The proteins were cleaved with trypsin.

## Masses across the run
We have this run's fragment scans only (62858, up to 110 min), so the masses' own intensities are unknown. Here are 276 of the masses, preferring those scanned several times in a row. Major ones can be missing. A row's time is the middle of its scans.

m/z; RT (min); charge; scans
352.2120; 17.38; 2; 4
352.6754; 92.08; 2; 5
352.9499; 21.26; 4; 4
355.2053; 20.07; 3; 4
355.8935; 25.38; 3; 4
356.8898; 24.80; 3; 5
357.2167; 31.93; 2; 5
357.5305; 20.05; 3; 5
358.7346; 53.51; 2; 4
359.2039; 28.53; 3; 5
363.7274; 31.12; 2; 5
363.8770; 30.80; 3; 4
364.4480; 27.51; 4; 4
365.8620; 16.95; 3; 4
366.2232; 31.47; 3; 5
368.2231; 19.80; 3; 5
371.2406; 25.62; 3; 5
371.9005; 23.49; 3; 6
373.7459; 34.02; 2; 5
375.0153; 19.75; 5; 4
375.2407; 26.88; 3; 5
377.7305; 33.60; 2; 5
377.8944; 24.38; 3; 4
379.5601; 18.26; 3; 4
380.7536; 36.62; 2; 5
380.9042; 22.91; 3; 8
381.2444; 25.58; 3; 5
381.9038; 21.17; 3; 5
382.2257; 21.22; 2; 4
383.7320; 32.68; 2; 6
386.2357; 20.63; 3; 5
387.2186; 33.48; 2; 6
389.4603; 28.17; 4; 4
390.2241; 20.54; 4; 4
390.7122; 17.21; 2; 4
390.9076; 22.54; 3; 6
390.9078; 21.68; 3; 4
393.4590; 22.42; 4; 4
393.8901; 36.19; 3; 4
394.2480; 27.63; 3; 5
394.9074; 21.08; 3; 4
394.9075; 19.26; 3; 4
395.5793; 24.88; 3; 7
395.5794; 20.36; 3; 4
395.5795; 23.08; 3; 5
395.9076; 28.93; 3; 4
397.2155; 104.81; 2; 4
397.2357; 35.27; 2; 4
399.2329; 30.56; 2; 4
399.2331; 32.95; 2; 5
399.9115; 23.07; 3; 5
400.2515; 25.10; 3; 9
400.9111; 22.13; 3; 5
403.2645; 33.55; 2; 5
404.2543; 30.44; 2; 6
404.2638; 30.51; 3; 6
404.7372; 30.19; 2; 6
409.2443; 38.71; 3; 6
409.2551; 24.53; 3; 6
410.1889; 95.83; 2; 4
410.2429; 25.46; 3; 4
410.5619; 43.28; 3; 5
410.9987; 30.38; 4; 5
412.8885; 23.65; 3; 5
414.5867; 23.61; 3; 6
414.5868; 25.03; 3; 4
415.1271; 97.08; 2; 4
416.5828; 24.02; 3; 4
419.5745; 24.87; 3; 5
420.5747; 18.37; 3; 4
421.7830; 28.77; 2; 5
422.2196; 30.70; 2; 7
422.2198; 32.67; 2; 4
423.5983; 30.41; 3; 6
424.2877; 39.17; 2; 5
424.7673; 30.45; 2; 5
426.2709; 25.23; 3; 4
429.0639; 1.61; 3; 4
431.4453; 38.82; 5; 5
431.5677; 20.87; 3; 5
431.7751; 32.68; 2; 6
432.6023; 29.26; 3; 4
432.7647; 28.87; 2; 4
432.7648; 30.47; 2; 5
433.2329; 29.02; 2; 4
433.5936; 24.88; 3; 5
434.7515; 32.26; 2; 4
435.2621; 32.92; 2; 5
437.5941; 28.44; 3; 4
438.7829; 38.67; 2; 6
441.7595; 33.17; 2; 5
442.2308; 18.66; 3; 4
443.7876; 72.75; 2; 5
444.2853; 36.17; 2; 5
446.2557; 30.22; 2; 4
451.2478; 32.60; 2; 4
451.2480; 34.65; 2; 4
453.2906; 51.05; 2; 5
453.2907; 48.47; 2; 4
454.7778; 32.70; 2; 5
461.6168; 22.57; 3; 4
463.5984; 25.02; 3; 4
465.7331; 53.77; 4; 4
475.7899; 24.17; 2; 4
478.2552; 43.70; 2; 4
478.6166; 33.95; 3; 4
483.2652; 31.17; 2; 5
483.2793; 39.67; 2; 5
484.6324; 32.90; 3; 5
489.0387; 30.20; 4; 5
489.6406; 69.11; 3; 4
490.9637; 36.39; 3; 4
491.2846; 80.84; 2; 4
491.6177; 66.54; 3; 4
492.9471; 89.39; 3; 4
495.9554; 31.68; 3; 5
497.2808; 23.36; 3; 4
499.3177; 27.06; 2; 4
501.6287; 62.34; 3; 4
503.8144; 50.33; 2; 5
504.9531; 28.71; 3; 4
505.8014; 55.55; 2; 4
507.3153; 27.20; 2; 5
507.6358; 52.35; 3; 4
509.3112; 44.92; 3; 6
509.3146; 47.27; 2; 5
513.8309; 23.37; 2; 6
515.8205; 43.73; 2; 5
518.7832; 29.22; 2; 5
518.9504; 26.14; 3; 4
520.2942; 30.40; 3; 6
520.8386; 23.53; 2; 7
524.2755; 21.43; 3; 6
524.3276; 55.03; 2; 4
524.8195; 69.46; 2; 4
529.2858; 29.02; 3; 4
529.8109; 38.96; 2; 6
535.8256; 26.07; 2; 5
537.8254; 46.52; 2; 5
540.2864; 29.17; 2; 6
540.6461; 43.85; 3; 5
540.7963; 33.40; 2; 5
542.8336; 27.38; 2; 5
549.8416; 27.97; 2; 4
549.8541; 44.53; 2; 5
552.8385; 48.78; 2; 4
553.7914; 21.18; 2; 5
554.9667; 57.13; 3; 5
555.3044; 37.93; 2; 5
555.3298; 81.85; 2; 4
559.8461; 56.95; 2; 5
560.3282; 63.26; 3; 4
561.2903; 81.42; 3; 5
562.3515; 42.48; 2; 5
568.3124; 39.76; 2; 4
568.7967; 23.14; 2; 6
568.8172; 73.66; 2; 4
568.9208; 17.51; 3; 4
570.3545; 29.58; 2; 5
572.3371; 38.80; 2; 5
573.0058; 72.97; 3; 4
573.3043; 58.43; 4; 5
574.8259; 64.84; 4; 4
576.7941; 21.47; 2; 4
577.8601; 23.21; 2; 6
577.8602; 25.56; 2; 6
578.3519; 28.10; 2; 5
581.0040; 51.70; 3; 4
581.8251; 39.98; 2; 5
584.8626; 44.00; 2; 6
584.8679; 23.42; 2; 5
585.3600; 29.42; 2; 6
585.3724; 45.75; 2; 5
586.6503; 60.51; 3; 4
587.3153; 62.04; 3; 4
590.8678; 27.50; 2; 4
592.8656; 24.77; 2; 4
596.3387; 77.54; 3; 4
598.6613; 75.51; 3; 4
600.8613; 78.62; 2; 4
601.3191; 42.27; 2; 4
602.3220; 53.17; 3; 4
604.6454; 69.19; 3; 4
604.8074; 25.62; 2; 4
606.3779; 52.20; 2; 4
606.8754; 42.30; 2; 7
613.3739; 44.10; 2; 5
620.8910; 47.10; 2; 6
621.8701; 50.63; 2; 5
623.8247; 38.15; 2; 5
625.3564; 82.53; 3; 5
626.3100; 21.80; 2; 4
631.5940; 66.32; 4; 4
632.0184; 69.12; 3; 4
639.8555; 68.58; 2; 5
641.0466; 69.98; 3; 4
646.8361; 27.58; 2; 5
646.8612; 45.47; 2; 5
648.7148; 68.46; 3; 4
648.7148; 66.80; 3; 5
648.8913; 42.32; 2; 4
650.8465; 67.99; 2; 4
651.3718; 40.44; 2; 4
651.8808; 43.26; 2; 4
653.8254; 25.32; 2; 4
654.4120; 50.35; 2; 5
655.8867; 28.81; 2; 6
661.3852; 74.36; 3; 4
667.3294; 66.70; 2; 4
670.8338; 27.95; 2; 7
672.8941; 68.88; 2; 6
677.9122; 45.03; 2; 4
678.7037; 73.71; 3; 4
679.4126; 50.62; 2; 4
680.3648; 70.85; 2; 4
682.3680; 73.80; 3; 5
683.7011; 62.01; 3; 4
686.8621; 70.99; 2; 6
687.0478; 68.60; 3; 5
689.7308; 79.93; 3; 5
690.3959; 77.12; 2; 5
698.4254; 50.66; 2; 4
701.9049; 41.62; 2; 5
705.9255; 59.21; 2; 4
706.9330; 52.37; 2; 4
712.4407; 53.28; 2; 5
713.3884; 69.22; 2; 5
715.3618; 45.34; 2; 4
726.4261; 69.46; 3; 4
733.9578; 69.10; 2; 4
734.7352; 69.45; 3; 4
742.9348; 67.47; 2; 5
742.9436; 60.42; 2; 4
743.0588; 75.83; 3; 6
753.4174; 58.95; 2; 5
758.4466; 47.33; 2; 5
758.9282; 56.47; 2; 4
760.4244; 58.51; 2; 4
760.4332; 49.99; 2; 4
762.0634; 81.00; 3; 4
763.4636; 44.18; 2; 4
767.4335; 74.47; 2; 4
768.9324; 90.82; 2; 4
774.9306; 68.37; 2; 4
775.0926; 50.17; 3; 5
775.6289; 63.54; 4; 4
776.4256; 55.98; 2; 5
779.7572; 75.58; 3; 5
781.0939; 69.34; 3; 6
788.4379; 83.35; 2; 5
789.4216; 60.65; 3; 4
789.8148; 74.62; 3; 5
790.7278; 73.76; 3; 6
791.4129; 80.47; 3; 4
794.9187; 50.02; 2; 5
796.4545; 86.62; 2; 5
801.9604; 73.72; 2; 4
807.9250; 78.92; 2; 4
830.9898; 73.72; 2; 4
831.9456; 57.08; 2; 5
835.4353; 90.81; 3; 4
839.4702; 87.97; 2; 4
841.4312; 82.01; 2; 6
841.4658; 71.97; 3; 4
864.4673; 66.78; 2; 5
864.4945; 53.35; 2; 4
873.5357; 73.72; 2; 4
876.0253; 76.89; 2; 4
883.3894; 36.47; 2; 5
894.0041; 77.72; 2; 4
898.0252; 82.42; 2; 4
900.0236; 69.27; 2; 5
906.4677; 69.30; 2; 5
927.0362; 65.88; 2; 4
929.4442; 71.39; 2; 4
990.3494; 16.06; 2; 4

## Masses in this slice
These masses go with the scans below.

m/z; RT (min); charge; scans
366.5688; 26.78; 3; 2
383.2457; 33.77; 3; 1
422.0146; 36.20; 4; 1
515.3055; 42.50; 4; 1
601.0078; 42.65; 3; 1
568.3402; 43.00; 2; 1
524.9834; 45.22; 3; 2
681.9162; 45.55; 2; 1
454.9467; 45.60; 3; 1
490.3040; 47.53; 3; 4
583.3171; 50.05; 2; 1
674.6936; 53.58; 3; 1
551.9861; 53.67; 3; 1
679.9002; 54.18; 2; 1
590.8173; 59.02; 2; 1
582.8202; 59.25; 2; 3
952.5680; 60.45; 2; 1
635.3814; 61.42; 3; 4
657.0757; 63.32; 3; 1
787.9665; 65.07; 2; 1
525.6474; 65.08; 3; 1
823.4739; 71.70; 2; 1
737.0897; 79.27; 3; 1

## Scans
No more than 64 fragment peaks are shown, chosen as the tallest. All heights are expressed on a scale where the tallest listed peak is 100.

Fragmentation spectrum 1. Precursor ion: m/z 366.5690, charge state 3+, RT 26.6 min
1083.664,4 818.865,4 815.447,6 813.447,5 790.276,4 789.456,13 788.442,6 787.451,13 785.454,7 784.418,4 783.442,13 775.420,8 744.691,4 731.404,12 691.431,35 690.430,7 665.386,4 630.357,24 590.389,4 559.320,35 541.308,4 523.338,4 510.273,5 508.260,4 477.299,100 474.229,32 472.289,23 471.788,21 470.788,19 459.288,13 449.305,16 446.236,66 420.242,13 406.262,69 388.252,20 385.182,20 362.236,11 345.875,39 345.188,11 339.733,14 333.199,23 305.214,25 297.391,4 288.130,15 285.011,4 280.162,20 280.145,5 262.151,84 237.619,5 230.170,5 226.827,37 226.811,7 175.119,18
Best match: unknown

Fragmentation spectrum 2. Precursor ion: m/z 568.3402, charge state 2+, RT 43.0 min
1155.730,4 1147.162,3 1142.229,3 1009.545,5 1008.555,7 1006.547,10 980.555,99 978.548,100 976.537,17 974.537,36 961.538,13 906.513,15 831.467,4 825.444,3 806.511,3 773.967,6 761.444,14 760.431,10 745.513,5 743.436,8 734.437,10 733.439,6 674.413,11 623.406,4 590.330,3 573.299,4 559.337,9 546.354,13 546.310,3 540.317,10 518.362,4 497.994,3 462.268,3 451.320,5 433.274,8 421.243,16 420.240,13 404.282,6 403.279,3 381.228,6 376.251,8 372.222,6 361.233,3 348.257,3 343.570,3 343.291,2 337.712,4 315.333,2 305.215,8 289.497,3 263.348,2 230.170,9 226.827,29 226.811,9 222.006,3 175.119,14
Best match: [TMTpro]-AGIQSISR (prob. 0.99)
What each peak is: 175.119 is y1, 462.268 is y4, 590.330 is y5, 760.431 is y7, 376.251 is b1, 433.274 is b2, 546.354 is b3, 674.413 is b4, 761.444 is b5, 573.299 is y5-NH3, 743.436 is b5-H2O, 348.257 is a1, 518.362 is a3, 559.337 is precursor-H2O^2, 305.215 is cleaved tag

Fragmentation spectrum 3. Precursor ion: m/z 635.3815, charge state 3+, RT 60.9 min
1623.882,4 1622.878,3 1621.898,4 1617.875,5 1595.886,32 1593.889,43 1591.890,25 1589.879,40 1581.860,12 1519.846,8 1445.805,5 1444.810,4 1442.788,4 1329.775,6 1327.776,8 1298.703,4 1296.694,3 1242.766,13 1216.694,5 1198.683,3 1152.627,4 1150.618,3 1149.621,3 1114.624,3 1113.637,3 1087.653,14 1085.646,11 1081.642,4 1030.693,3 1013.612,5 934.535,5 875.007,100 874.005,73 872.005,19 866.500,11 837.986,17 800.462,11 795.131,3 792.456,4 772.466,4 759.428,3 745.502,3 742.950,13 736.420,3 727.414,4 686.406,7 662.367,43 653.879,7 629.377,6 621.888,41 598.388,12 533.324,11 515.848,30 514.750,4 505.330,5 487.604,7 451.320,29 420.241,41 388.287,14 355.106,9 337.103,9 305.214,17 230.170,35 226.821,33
Best match: [TMTpro]-DIEPDK[TMTpro]FK[TMTpro] (prob. 0.99)
What each peak is: 451.320 is y1, 598.388 is y2, 1030.693 is y3, 515.848 is y3^2, 1242.766 is y5, 621.888 is y5^2, 686.406 is y6^2, 742.950 is y7^2, 420.241 is b1, 533.324 is b2, 662.367 is b3, 653.879 is b6^2, 727.414 is b7^2, 505.330 is a2, 629.377 is precursor-H2O^3, 792.456 is internal-PDK[TMTpro]F, 305.214 is cleaved tag

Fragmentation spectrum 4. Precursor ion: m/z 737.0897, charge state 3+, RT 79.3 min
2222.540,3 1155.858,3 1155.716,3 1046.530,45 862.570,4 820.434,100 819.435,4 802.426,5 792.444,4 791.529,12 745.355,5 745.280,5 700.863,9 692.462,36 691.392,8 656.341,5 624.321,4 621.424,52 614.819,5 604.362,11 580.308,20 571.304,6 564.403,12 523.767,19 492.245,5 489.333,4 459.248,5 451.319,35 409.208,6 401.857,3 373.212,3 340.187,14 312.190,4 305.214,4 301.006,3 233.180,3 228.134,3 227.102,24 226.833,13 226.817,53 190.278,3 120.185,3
Best match: [TMTpro]-ALDSEPELSTAVAGLK[TMTpro] (prob. 0.99)
What each peak is: 451.319 is y1, 564.403 is y2, 621.424 is y3, 692.462 is y4, 791.529 is y5, 862.570 is y6, 489.333 is b2, 604.362 is b3, 691.392 is b4, 820.434 is b5, 1046.530 is b7, 802.426 is b5-H2O, 792.444 is a5, 227.102 is internal-EP, 228.134 is internal-VAG, 340.187 is internal-PEL, 305.214 is cleaved tag

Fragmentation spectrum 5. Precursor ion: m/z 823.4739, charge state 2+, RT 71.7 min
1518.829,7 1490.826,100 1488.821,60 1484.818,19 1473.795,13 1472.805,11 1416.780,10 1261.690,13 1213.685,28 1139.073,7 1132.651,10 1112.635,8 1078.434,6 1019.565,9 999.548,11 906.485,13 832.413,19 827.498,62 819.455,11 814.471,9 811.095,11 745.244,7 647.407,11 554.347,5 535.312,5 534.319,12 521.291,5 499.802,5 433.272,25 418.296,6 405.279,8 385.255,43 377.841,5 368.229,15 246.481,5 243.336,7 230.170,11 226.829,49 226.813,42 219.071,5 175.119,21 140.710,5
Best match: [TMTpro]-QTIGDSIIEPLR (prob. 0.99)
What each peak is: 175.119 is y1, 385.255 is y3, 827.498 is y7, 999.548 is y9, 1112.635 is y10, 1213.685 is y11, 433.272 is b1, 534.319 is b2, 647.407 is b3, 819.455 is b5, 906.485 is b6, 1019.565 is b7, 1132.651 is b8, 1261.690 is b9, 368.229 is y3-NH3, 405.279 is a1, 814.471 is precursor-H2O^2

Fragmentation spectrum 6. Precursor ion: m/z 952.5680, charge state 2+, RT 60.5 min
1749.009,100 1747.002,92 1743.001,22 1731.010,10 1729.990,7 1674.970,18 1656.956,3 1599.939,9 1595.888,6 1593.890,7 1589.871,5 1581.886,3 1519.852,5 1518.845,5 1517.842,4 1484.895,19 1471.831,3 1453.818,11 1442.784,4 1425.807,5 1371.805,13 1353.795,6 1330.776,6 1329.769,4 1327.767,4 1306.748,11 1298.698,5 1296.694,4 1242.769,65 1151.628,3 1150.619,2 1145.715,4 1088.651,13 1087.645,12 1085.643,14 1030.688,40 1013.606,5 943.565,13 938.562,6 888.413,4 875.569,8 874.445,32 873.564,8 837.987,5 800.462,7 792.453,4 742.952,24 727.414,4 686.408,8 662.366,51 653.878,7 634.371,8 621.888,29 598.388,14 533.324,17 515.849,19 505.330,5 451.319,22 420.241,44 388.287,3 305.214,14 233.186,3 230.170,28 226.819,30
Same neutral mass as scan 3, at another charge and at about the same time. The peaks in common include scan 3's b7^2, y1, y2, y3, y5, y5^2, y6^2 and y7^2.
Best match: [TMTpro]-DIEPDK[TMTpro]FK[TMTpro] (prob. 0.99)
What each peak is: 451.319 is y1, 598.388 is y2, 1030.688 is y3, 1145.715 is y4, 1242.769 is y5, 621.888 is y5^2, 1371.805 is y6, 686.408 is y6^2, 1484.895 is y7, 742.952 is y7^2, 420.241 is b1, 533.324 is b2, 662.366 is b3, 874.445 is b5, 1306.748 is b6, 653.878 is b6^2, 1453.818 is b7, 727.414 is b7^2, 1353.795 is y6-H2O, 505.330 is a2, 634.371 is a3, 943.565 is precursor-H2O^2, 792.453 is internal-PDK[TMTpro]F, 305.214 is cleaved tag

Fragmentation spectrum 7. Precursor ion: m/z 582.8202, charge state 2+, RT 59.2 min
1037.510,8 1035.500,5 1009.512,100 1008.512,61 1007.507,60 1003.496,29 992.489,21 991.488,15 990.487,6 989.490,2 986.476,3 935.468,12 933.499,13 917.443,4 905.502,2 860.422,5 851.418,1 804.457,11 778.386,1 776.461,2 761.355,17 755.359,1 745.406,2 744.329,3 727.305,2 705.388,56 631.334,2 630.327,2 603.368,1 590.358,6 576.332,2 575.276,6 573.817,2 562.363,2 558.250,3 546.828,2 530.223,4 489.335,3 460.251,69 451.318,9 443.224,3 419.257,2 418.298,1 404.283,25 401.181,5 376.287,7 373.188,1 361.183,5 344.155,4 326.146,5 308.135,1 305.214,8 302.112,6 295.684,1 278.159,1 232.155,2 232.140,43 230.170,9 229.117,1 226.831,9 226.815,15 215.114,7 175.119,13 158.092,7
Best match: [TMTpro]-VWDVEGR (prob. 0.99)
What each peak is: 175.119 is y1, 232.140 is y2, 361.183 is y3, 460.251 is y4, 575.276 is y5, 761.355 is y6, 404.283 is b1, 590.358 is b2, 705.388 is b3, 804.457 is b4, 933.499 is b5, 158.092 is y1-NH3, 215.114 is y2-NH3, 344.155 is y3-NH3, 443.224 is y4-NH3, 558.250 is y5-NH3, 744.329 is y6-NH3, 376.287 is a1, 562.363 is a2, 776.461 is a4, 905.502 is a5, 573.817 is precursor-H2O^2, 229.117 is internal-VE, 302.112 is internal-WD, 401.181 is internal-WDV, 530.223 is internal-WDVE, 305.214 is cleaved tag

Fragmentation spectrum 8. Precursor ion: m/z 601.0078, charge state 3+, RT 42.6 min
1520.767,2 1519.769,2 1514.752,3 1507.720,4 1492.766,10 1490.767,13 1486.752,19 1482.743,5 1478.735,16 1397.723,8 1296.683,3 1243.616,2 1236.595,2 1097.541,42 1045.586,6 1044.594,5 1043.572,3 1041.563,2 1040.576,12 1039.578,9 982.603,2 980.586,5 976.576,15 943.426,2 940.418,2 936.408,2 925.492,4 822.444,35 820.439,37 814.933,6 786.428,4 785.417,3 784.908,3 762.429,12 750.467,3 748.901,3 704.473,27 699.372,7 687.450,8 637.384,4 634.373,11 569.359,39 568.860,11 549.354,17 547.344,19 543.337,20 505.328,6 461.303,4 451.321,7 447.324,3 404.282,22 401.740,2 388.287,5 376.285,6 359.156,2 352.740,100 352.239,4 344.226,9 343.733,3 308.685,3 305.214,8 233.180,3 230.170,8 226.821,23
Best match: [TMTpro]-VTEQYGDPK[TMTpro]R (prob. 0.99)
What each peak is: 704.473 is y3, 352.740 is y3^2, 1039.578 is y6, 1296.683 is y8, 1397.723 is y9, 699.372 is y9^2, 404.282 is b1, 505.328 is b2, 634.373 is b3, 762.429 is b4, 925.492 is b5, 1097.541 is b7, 687.450 is y3-NH3, 344.226 is y3-NH3^2, 401.740 is y4-NH3^2, 376.285 is a1, 359.156 is internal-TEQ, 305.214 is cleaved tag

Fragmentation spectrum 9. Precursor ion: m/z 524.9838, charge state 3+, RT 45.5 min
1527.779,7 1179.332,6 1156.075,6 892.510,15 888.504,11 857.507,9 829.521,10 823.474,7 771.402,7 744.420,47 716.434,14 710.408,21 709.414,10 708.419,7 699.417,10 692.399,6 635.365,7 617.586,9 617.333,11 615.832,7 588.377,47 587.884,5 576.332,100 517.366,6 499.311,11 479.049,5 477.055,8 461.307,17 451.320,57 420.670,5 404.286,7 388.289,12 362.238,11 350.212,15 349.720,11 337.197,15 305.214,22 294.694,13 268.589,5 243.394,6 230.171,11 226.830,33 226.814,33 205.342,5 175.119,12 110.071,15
Best match: [TMTpro]-GVDPALQHK[TMTpro] (prob. 0.99)
What each peak is: 451.320 is y1, 588.377 is y2, 294.694 is y2^2, 716.434 is y3, 829.521 is y4, 499.311 is y6^2, 362.238 is b1, 461.307 is b2, 576.332 is b3, 744.420 is b5, 857.507 is b6, 699.417 is y3-NH3, 350.212 is y3-NH3^2, 110.071 is Imm-H, 305.214 is cleaved tag

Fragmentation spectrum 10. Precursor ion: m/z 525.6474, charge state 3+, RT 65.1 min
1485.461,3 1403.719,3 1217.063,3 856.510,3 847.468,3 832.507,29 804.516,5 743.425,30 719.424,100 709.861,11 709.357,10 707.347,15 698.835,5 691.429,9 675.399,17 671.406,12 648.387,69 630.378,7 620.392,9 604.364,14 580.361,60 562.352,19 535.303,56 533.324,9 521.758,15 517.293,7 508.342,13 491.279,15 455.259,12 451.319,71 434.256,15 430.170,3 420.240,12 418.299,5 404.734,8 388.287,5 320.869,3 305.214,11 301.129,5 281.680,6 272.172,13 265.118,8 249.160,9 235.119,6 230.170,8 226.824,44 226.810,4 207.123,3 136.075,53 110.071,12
Best match: [TMTpro]-ETIALYEK[TMTpro] (prob. 0.99)
What each peak is: 451.319 is y1, 580.361 is y2, 743.425 is y3, 856.510 is y4, 434.256 is b1, 535.303 is b2, 648.387 is b3, 719.424 is b4, 832.507 is b5, 562.352 is y2-H2O, 281.680 is y2-H2O^2, 420.240 is y4-NH3^2, 517.293 is b2-H2O, 630.378 is b3-H2O, 620.392 is a3, 691.429 is a4, 804.516 is a5, 136.075 is Imm-Y, 305.214 is cleaved tag

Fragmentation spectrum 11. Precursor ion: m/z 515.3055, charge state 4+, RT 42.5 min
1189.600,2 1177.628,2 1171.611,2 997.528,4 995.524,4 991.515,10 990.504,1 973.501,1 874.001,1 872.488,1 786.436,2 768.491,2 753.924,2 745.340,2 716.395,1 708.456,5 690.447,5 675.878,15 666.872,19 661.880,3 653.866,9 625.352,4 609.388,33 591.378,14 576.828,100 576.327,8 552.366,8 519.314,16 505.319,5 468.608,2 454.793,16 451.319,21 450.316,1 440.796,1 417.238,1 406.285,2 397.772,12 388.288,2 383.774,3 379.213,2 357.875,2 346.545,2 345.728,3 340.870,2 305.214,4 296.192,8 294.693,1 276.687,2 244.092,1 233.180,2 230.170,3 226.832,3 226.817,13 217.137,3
Best match: [TMTpro]-GK[TMTpro]NEDPTVGTK[TMTpro] (prob. 0.99)
What each peak is: 451.319 is y1, 552.366 is y2, 276.687 is y2^2, 609.388 is y3, 708.456 is y4, 397.772 is b2^2, 454.793 is b3^2, 519.314 is b4^2, 576.828 is b5^2, 625.352 is b6^2, 675.878 is b7^2, 753.924 is b9^2, 591.378 is y3-H2O, 296.192 is y3-H2O^2, 690.447 is y4-H2O, 345.728 is y4-H2O^2, 666.872 is b7-H2O^2, 244.092 is internal-NE, 305.214 is cleaved tag

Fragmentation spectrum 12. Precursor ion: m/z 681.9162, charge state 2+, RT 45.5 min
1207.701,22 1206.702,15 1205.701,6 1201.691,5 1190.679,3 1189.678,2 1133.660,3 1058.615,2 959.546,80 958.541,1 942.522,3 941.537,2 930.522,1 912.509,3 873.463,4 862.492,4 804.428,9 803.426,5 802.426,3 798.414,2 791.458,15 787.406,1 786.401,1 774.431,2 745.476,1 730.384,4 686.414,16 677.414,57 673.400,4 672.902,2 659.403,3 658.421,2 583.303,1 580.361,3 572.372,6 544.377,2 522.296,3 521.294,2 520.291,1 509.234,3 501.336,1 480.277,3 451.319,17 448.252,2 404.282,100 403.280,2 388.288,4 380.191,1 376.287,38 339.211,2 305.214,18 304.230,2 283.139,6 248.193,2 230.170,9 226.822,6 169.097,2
Best match: [TMTpro]-VPANPEK[TMTpro] (prob. 0.99)
What each peak is: 451.319 is y1, 580.361 is y2, 677.414 is y3, 791.458 is y4, 862.492 is y5, 959.546 is y6, 480.277 is y6^2, 404.282 is b1, 501.336 is b2, 572.372 is b3, 686.414 is b4, 912.509 is b6, 659.403 is y3-H2O, 774.431 is y4-NH3, 941.537 is y6-H2O, 942.522 is y6-NH3, 376.287 is a1, 544.377 is a3, 658.421 is a4, 673.400 is precursor-NH3^2, 169.097 is internal-PA, 283.139 is internal-PAN, 380.191 is internal-PANP, 509.234 is internal-PANPE, 305.214 is cleaved tag

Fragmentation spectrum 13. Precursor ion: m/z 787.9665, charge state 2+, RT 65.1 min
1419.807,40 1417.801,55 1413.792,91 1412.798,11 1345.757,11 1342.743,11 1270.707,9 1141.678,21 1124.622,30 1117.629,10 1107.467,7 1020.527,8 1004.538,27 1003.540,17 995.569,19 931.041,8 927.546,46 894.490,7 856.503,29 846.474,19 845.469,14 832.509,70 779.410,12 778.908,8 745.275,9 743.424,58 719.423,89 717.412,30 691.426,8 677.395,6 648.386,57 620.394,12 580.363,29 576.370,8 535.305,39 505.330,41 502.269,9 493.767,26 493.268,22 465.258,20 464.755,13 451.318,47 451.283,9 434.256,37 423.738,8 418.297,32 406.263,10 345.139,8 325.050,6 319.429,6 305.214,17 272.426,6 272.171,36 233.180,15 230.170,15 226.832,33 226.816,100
Same neutral mass as scan 10, at another charge and at about the same time. Shared peaks include that scan's b2, b3, b4, b5, y1, y2, y3 and y4.
Best match: [TMTpro]-ETIALYEK[TMTpro] (prob. 0.99)
What each peak is: 451.318 is y1, 580.363 is y2, 743.424 is y3, 856.503 is y4, 927.546 is y5, 1141.678 is y7, 434.256 is b1, 535.305 is b2, 648.386 is b3, 719.423 is b4, 832.509 is b5, 995.569 is b6, 1124.622 is b7, 406.263 is a1, 620.394 is a3, 691.426 is a4, 305.214 is cleaved tag

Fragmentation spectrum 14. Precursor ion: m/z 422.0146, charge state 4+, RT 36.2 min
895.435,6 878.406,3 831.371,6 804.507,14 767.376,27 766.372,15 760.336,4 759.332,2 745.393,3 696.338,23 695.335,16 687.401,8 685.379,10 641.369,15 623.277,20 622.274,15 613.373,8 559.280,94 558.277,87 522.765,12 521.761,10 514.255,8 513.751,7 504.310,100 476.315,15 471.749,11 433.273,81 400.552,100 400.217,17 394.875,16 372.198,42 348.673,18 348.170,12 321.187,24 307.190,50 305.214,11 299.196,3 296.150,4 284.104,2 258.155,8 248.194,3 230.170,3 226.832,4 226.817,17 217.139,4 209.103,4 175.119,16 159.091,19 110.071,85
Best match: no peptide assigned

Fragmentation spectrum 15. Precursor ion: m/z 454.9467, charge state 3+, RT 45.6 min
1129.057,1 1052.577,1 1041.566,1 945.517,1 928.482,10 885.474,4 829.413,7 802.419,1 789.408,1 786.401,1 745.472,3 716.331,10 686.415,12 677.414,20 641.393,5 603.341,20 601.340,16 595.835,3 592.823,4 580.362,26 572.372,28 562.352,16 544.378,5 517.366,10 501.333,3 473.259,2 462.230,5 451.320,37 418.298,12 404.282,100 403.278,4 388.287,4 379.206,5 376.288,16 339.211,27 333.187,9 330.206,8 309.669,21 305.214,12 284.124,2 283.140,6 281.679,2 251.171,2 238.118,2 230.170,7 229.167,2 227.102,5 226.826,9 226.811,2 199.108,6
The same neutral mass as scan 12, in a different charge state and at about the same time. Shared peaks include that scan's b1, b2, b3, b4, y1, y2 and y3.
Best match: [TMTpro]-VPANPEK[TMTpro] (prob. 0.99)
What each peak is: 451.320 is y1, 580.362 is y2, 677.414 is y3, 339.211 is y3^2, 404.282 is b1, 501.333 is b2, 572.372 is b3, 686.415 is b4, 562.352 is y2-H2O, 281.679 is y2-H2O^2, 330.206 is y3-H2O^2, 376.288 is a1, 544.378 is a3, 199.108 is internal-PE-CO, 227.102 is internal-PE, 283.140 is internal-PAN, 305.214 is cleaved tag

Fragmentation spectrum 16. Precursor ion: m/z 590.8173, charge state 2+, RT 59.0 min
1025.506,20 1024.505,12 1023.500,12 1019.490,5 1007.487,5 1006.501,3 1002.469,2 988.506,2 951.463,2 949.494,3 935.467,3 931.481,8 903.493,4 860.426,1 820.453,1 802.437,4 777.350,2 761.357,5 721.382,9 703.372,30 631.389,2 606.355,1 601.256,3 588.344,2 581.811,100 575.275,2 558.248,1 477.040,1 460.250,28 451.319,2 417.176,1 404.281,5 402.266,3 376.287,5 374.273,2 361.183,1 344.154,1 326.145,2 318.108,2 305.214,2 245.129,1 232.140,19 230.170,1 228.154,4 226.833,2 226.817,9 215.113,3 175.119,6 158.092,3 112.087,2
Compared with scan 7, the neutral mass is about 15.99 Da heavier. Recurring here: that scan's b1, y1, y2, y3, y4 and y5. Moved by the same mass: that scan's b2 to 606.355, b3 to 721.382, b4 to 820.453, b5 to 949.494, y6 to 777.350.
Best match: [TMTpro]-VW[Oxidation]DVEGR (prob. 0.90)
What each peak is: 175.119 is y1, 232.140 is y2, 361.183 is y3, 460.250 is y4, 575.275 is y5, 777.350 is y6, 404.281 is b1, 606.355 is b2, 721.382 is b3, 820.453 is b4, 949.494 is b5, 158.092 is y1-NH3, 215.113 is y2-NH3, 344.154 is y3-NH3, 558.248 is y5-NH3, 588.344 is b2-H2O, 703.372 is b3-H2O, 802.437 is b4-H2O, 931.481 is b5-H2O, 988.506 is b6-H2O, 376.287 is a1, 581.811 is precursor-H2O^2, 318.108 is internal-W[Oxidation]D, 417.176 is internal-W[Oxidation]DV, 112.087 is Imm-R-NH3, 305.214 is cleaved tag

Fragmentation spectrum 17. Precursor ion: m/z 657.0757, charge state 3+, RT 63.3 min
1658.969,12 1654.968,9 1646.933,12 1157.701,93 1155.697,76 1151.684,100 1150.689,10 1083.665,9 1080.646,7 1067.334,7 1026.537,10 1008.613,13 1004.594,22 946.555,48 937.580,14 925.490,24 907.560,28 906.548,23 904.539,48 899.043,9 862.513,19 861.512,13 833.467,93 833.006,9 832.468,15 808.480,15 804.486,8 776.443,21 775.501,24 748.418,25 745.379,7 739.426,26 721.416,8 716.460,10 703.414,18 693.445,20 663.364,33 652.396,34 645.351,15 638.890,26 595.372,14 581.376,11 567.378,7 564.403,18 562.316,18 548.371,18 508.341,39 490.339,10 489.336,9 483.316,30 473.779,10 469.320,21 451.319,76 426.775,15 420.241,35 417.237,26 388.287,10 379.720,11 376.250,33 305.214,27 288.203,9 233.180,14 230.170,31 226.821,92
Best match: [TMTpro]-N[Deamidated]K[TMTpro]IPVDEIK[TMTpro] (prob. 0.99)
What each peak is: 451.319 is y1, 564.403 is y2, 693.445 is y3, 808.480 is y4, 1004.594 is y6, 775.501 is y8^2, 420.241 is b1, 426.775 is b2^2, 483.316 is b3^2, 581.376 is b5^2, 638.890 is b6^2, 703.414 is b7^2, 305.214 is cleaved tag

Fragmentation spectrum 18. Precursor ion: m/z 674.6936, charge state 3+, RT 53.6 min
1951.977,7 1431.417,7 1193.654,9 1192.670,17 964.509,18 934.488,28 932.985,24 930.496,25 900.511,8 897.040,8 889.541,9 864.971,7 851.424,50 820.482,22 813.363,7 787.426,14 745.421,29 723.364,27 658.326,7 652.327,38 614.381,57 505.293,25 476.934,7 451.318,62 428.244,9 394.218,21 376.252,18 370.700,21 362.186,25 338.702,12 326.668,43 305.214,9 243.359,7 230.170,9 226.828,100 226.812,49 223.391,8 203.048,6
Best match: [TMTpro]-AEM[Oxidation]AQIQGQMYK[TMTpro] (prob. 0.50) / [TMTpro]-AEM[Oxidation]AQLQGQMYK[TMTpro] (prob. 0.50)
The sequence fits with Ile and with Leu.
What each peak is (top candidate): 451.318 is y1, 614.381 is y2, 745.421 is y3, 930.496 is y5, 376.252 is b1, 505.293 is b2, 652.327 is b3, 723.364 is b4, 851.424 is b5, 964.509 is b6, 787.426 is b5-CH4SO, 900.511 is b6-CH4SO, 305.214 is cleaved tag

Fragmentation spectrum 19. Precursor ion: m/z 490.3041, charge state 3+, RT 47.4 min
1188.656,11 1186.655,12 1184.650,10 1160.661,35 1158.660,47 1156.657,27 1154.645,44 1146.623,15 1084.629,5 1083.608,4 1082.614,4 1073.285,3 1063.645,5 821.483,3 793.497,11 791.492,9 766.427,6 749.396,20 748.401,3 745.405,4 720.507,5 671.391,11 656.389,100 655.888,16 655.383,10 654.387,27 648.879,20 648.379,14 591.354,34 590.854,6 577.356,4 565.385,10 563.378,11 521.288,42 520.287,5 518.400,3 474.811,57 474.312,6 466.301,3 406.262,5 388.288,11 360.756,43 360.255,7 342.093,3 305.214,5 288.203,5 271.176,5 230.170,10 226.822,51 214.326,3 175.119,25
Best match: [TMTpro]-TDIDK[TMTpro]IR (prob. 0.95)
What each peak is: 175.119 is y1, 288.203 is y2, 720.507 is y3, 360.756 is y3^2, 474.811 is y5^2, 1063.645 is y6, 406.262 is b1, 521.288 is b2, 749.396 is b4, 591.354 is b5^2, 271.176 is y2-NH3, 466.301 is y5-NH3^2, 305.214 is cleaved tag

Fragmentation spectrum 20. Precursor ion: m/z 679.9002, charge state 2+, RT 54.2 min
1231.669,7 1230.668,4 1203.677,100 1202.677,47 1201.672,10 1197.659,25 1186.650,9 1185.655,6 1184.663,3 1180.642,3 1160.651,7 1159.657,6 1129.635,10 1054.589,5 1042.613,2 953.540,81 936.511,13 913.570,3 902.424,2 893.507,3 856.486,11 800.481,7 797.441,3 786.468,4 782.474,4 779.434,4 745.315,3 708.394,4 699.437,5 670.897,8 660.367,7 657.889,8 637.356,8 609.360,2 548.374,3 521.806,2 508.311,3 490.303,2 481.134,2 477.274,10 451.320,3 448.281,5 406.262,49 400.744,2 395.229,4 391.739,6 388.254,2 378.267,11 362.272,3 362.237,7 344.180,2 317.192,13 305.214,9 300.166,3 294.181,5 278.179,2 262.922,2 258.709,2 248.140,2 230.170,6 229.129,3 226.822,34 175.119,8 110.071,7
Best match: [TMTpro]-TPPVTLEAAR (prob. 0.99)
What each peak is: 175.119 is y1, 317.192 is y3, 660.367 is y6, 856.486 is y8, 953.540 is y9, 477.274 is y9^2, 406.262 is b1, 699.437 is b4, 800.481 is b5, 913.570 is b6, 1042.613 is b7, 229.129 is y2-NH3, 300.166 is y3-NH3, 936.511 is y9-NH3, 782.474 is b5-H2O, 378.267 is a1, 670.897 is precursor-H2O^2, 294.181 is internal-PPV, 344.180 is internal-TLE, 395.229 is internal-PPVT, 508.311 is internal-PPVTL, 637.356 is internal-PPVTLE, 305.214 is cleaved tag

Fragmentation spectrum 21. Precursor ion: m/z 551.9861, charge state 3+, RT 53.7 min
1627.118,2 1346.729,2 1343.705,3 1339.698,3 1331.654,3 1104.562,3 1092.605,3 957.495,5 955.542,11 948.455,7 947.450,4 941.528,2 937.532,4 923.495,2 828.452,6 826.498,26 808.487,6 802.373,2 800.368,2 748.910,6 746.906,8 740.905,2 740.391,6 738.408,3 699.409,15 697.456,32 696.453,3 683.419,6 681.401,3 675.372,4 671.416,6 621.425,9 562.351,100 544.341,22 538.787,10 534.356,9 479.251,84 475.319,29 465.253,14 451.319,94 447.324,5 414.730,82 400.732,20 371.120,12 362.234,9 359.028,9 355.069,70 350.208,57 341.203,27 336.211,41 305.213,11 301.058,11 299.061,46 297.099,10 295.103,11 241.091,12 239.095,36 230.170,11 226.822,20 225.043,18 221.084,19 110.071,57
Best match: [TMTpro]-GLSHEEFVK[TMTpro] (prob. 0.99)
What each peak is: 451.319 is y1, 697.456 is y3, 826.498 is y4, 955.542 is y5, 1092.605 is y6, 362.234 is b1, 475.319 is b2, 562.351 is b3, 699.409 is b4, 350.208 is b4^2, 828.452 is b5, 414.730 is b5^2, 957.495 is b6, 479.251 is b6^2, 1104.562 is b7, 808.487 is y4-H2O, 937.532 is y5-H2O, 544.341 is b3-H2O, 681.401 is b4-H2O, 341.203 is b4-H2O^2, 447.324 is a2, 534.356 is a3, 671.416 is a4, 110.071 is Imm-H, 305.213 is cleaved tag

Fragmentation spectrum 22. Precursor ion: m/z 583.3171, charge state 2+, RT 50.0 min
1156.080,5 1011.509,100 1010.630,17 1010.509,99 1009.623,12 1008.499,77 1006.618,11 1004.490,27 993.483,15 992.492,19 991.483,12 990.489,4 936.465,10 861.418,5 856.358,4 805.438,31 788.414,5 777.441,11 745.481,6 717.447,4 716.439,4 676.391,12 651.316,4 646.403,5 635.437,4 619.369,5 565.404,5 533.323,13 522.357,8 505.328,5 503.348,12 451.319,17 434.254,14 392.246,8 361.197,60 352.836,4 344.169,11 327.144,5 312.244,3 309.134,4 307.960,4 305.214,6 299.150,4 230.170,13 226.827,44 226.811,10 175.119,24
Best match: [TMTpro]-SLNGEWR (prob. 0.98)
What each peak is: 175.119 is y1, 361.197 is y2, 392.246 is b1, 505.328 is b2, 619.369 is b3, 676.391 is b4, 805.438 is b5, 344.169 is y2-NH3, 788.414 is b5-NH3, 777.441 is a5, 305.214 is cleaved tag

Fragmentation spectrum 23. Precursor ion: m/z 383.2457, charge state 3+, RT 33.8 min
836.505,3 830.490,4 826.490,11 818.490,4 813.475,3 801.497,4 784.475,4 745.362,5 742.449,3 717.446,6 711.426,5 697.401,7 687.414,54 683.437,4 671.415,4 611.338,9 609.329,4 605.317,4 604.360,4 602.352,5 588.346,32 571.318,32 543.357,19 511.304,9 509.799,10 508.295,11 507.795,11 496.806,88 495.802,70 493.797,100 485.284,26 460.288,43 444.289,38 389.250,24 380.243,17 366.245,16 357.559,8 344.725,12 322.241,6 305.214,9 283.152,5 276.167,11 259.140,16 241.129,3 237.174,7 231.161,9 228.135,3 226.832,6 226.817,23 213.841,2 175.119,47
Best match: [TMTpro]-RVQALTR (prob. 0.99)
What each peak is: 175.119 is y1, 276.167 is y2, 389.250 is y3, 460.288 is y4, 588.346 is y5, 687.414 is y6, 231.161 is b1^2, 344.725 is b3^2, 380.243 is b4^2, 259.140 is y2-NH3, 571.318 is y5-NH3, 543.357 is b2-NH3, 671.415 is b3-NH3, 742.449 is b4-NH3, 305.214 is cleaved tag

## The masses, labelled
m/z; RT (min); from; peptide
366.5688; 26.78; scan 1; unknown
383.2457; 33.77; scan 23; [TMTpro]-RVQALTR
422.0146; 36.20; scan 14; unknown
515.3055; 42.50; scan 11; [TMTpro]-GK[TMTpro]NEDPTVGTK[TMTpro]
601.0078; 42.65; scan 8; [TMTpro]-VTEQYGDPK[TMTpro]R
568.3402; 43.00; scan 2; [TMTpro]-AGIQSISR
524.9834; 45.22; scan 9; [TMTpro]-GVDPALQHK[TMTpro]
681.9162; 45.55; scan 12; [TMTpro]-VPANPEK[TMTpro]
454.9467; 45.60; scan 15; [TMTpro]-VPANPEK[TMTpro]
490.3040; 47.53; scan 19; [TMTpro]-TDIDK[TMTpro]IR
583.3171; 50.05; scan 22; [TMTpro]-SLNGEWR
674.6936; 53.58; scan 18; [TMTpro]-AEM[Oxidation]AQIQGQMYK[TMTpro] (I or L uncertain)
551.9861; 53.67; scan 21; [TMTpro]-GLSHEEFVK[TMTpro]
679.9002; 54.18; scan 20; [TMTpro]-TPPVTLEAAR
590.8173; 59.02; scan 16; [TMTpro]-VW[Oxidation]DVEGR
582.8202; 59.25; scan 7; [TMTpro]-VWDVEGR
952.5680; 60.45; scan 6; [TMTpro]-DIEPDK[TMTpro]FK[TMTpro]
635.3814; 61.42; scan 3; [TMTpro]-DIEPDK[TMTpro]FK[TMTpro]
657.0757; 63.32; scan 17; [TMTpro]-N[Deamidated]K[TMTpro]IPVDEIK[TMTpro]
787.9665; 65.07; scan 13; [TMTpro]-ETIALYEK[TMTpro]
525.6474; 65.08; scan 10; [TMTpro]-ETIALYEK[TMTpro]
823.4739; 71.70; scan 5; [TMTpro]-QTIGDSIIEPLR
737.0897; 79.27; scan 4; [TMTpro]-ALDSEPELSTAVAGLK[TMTpro]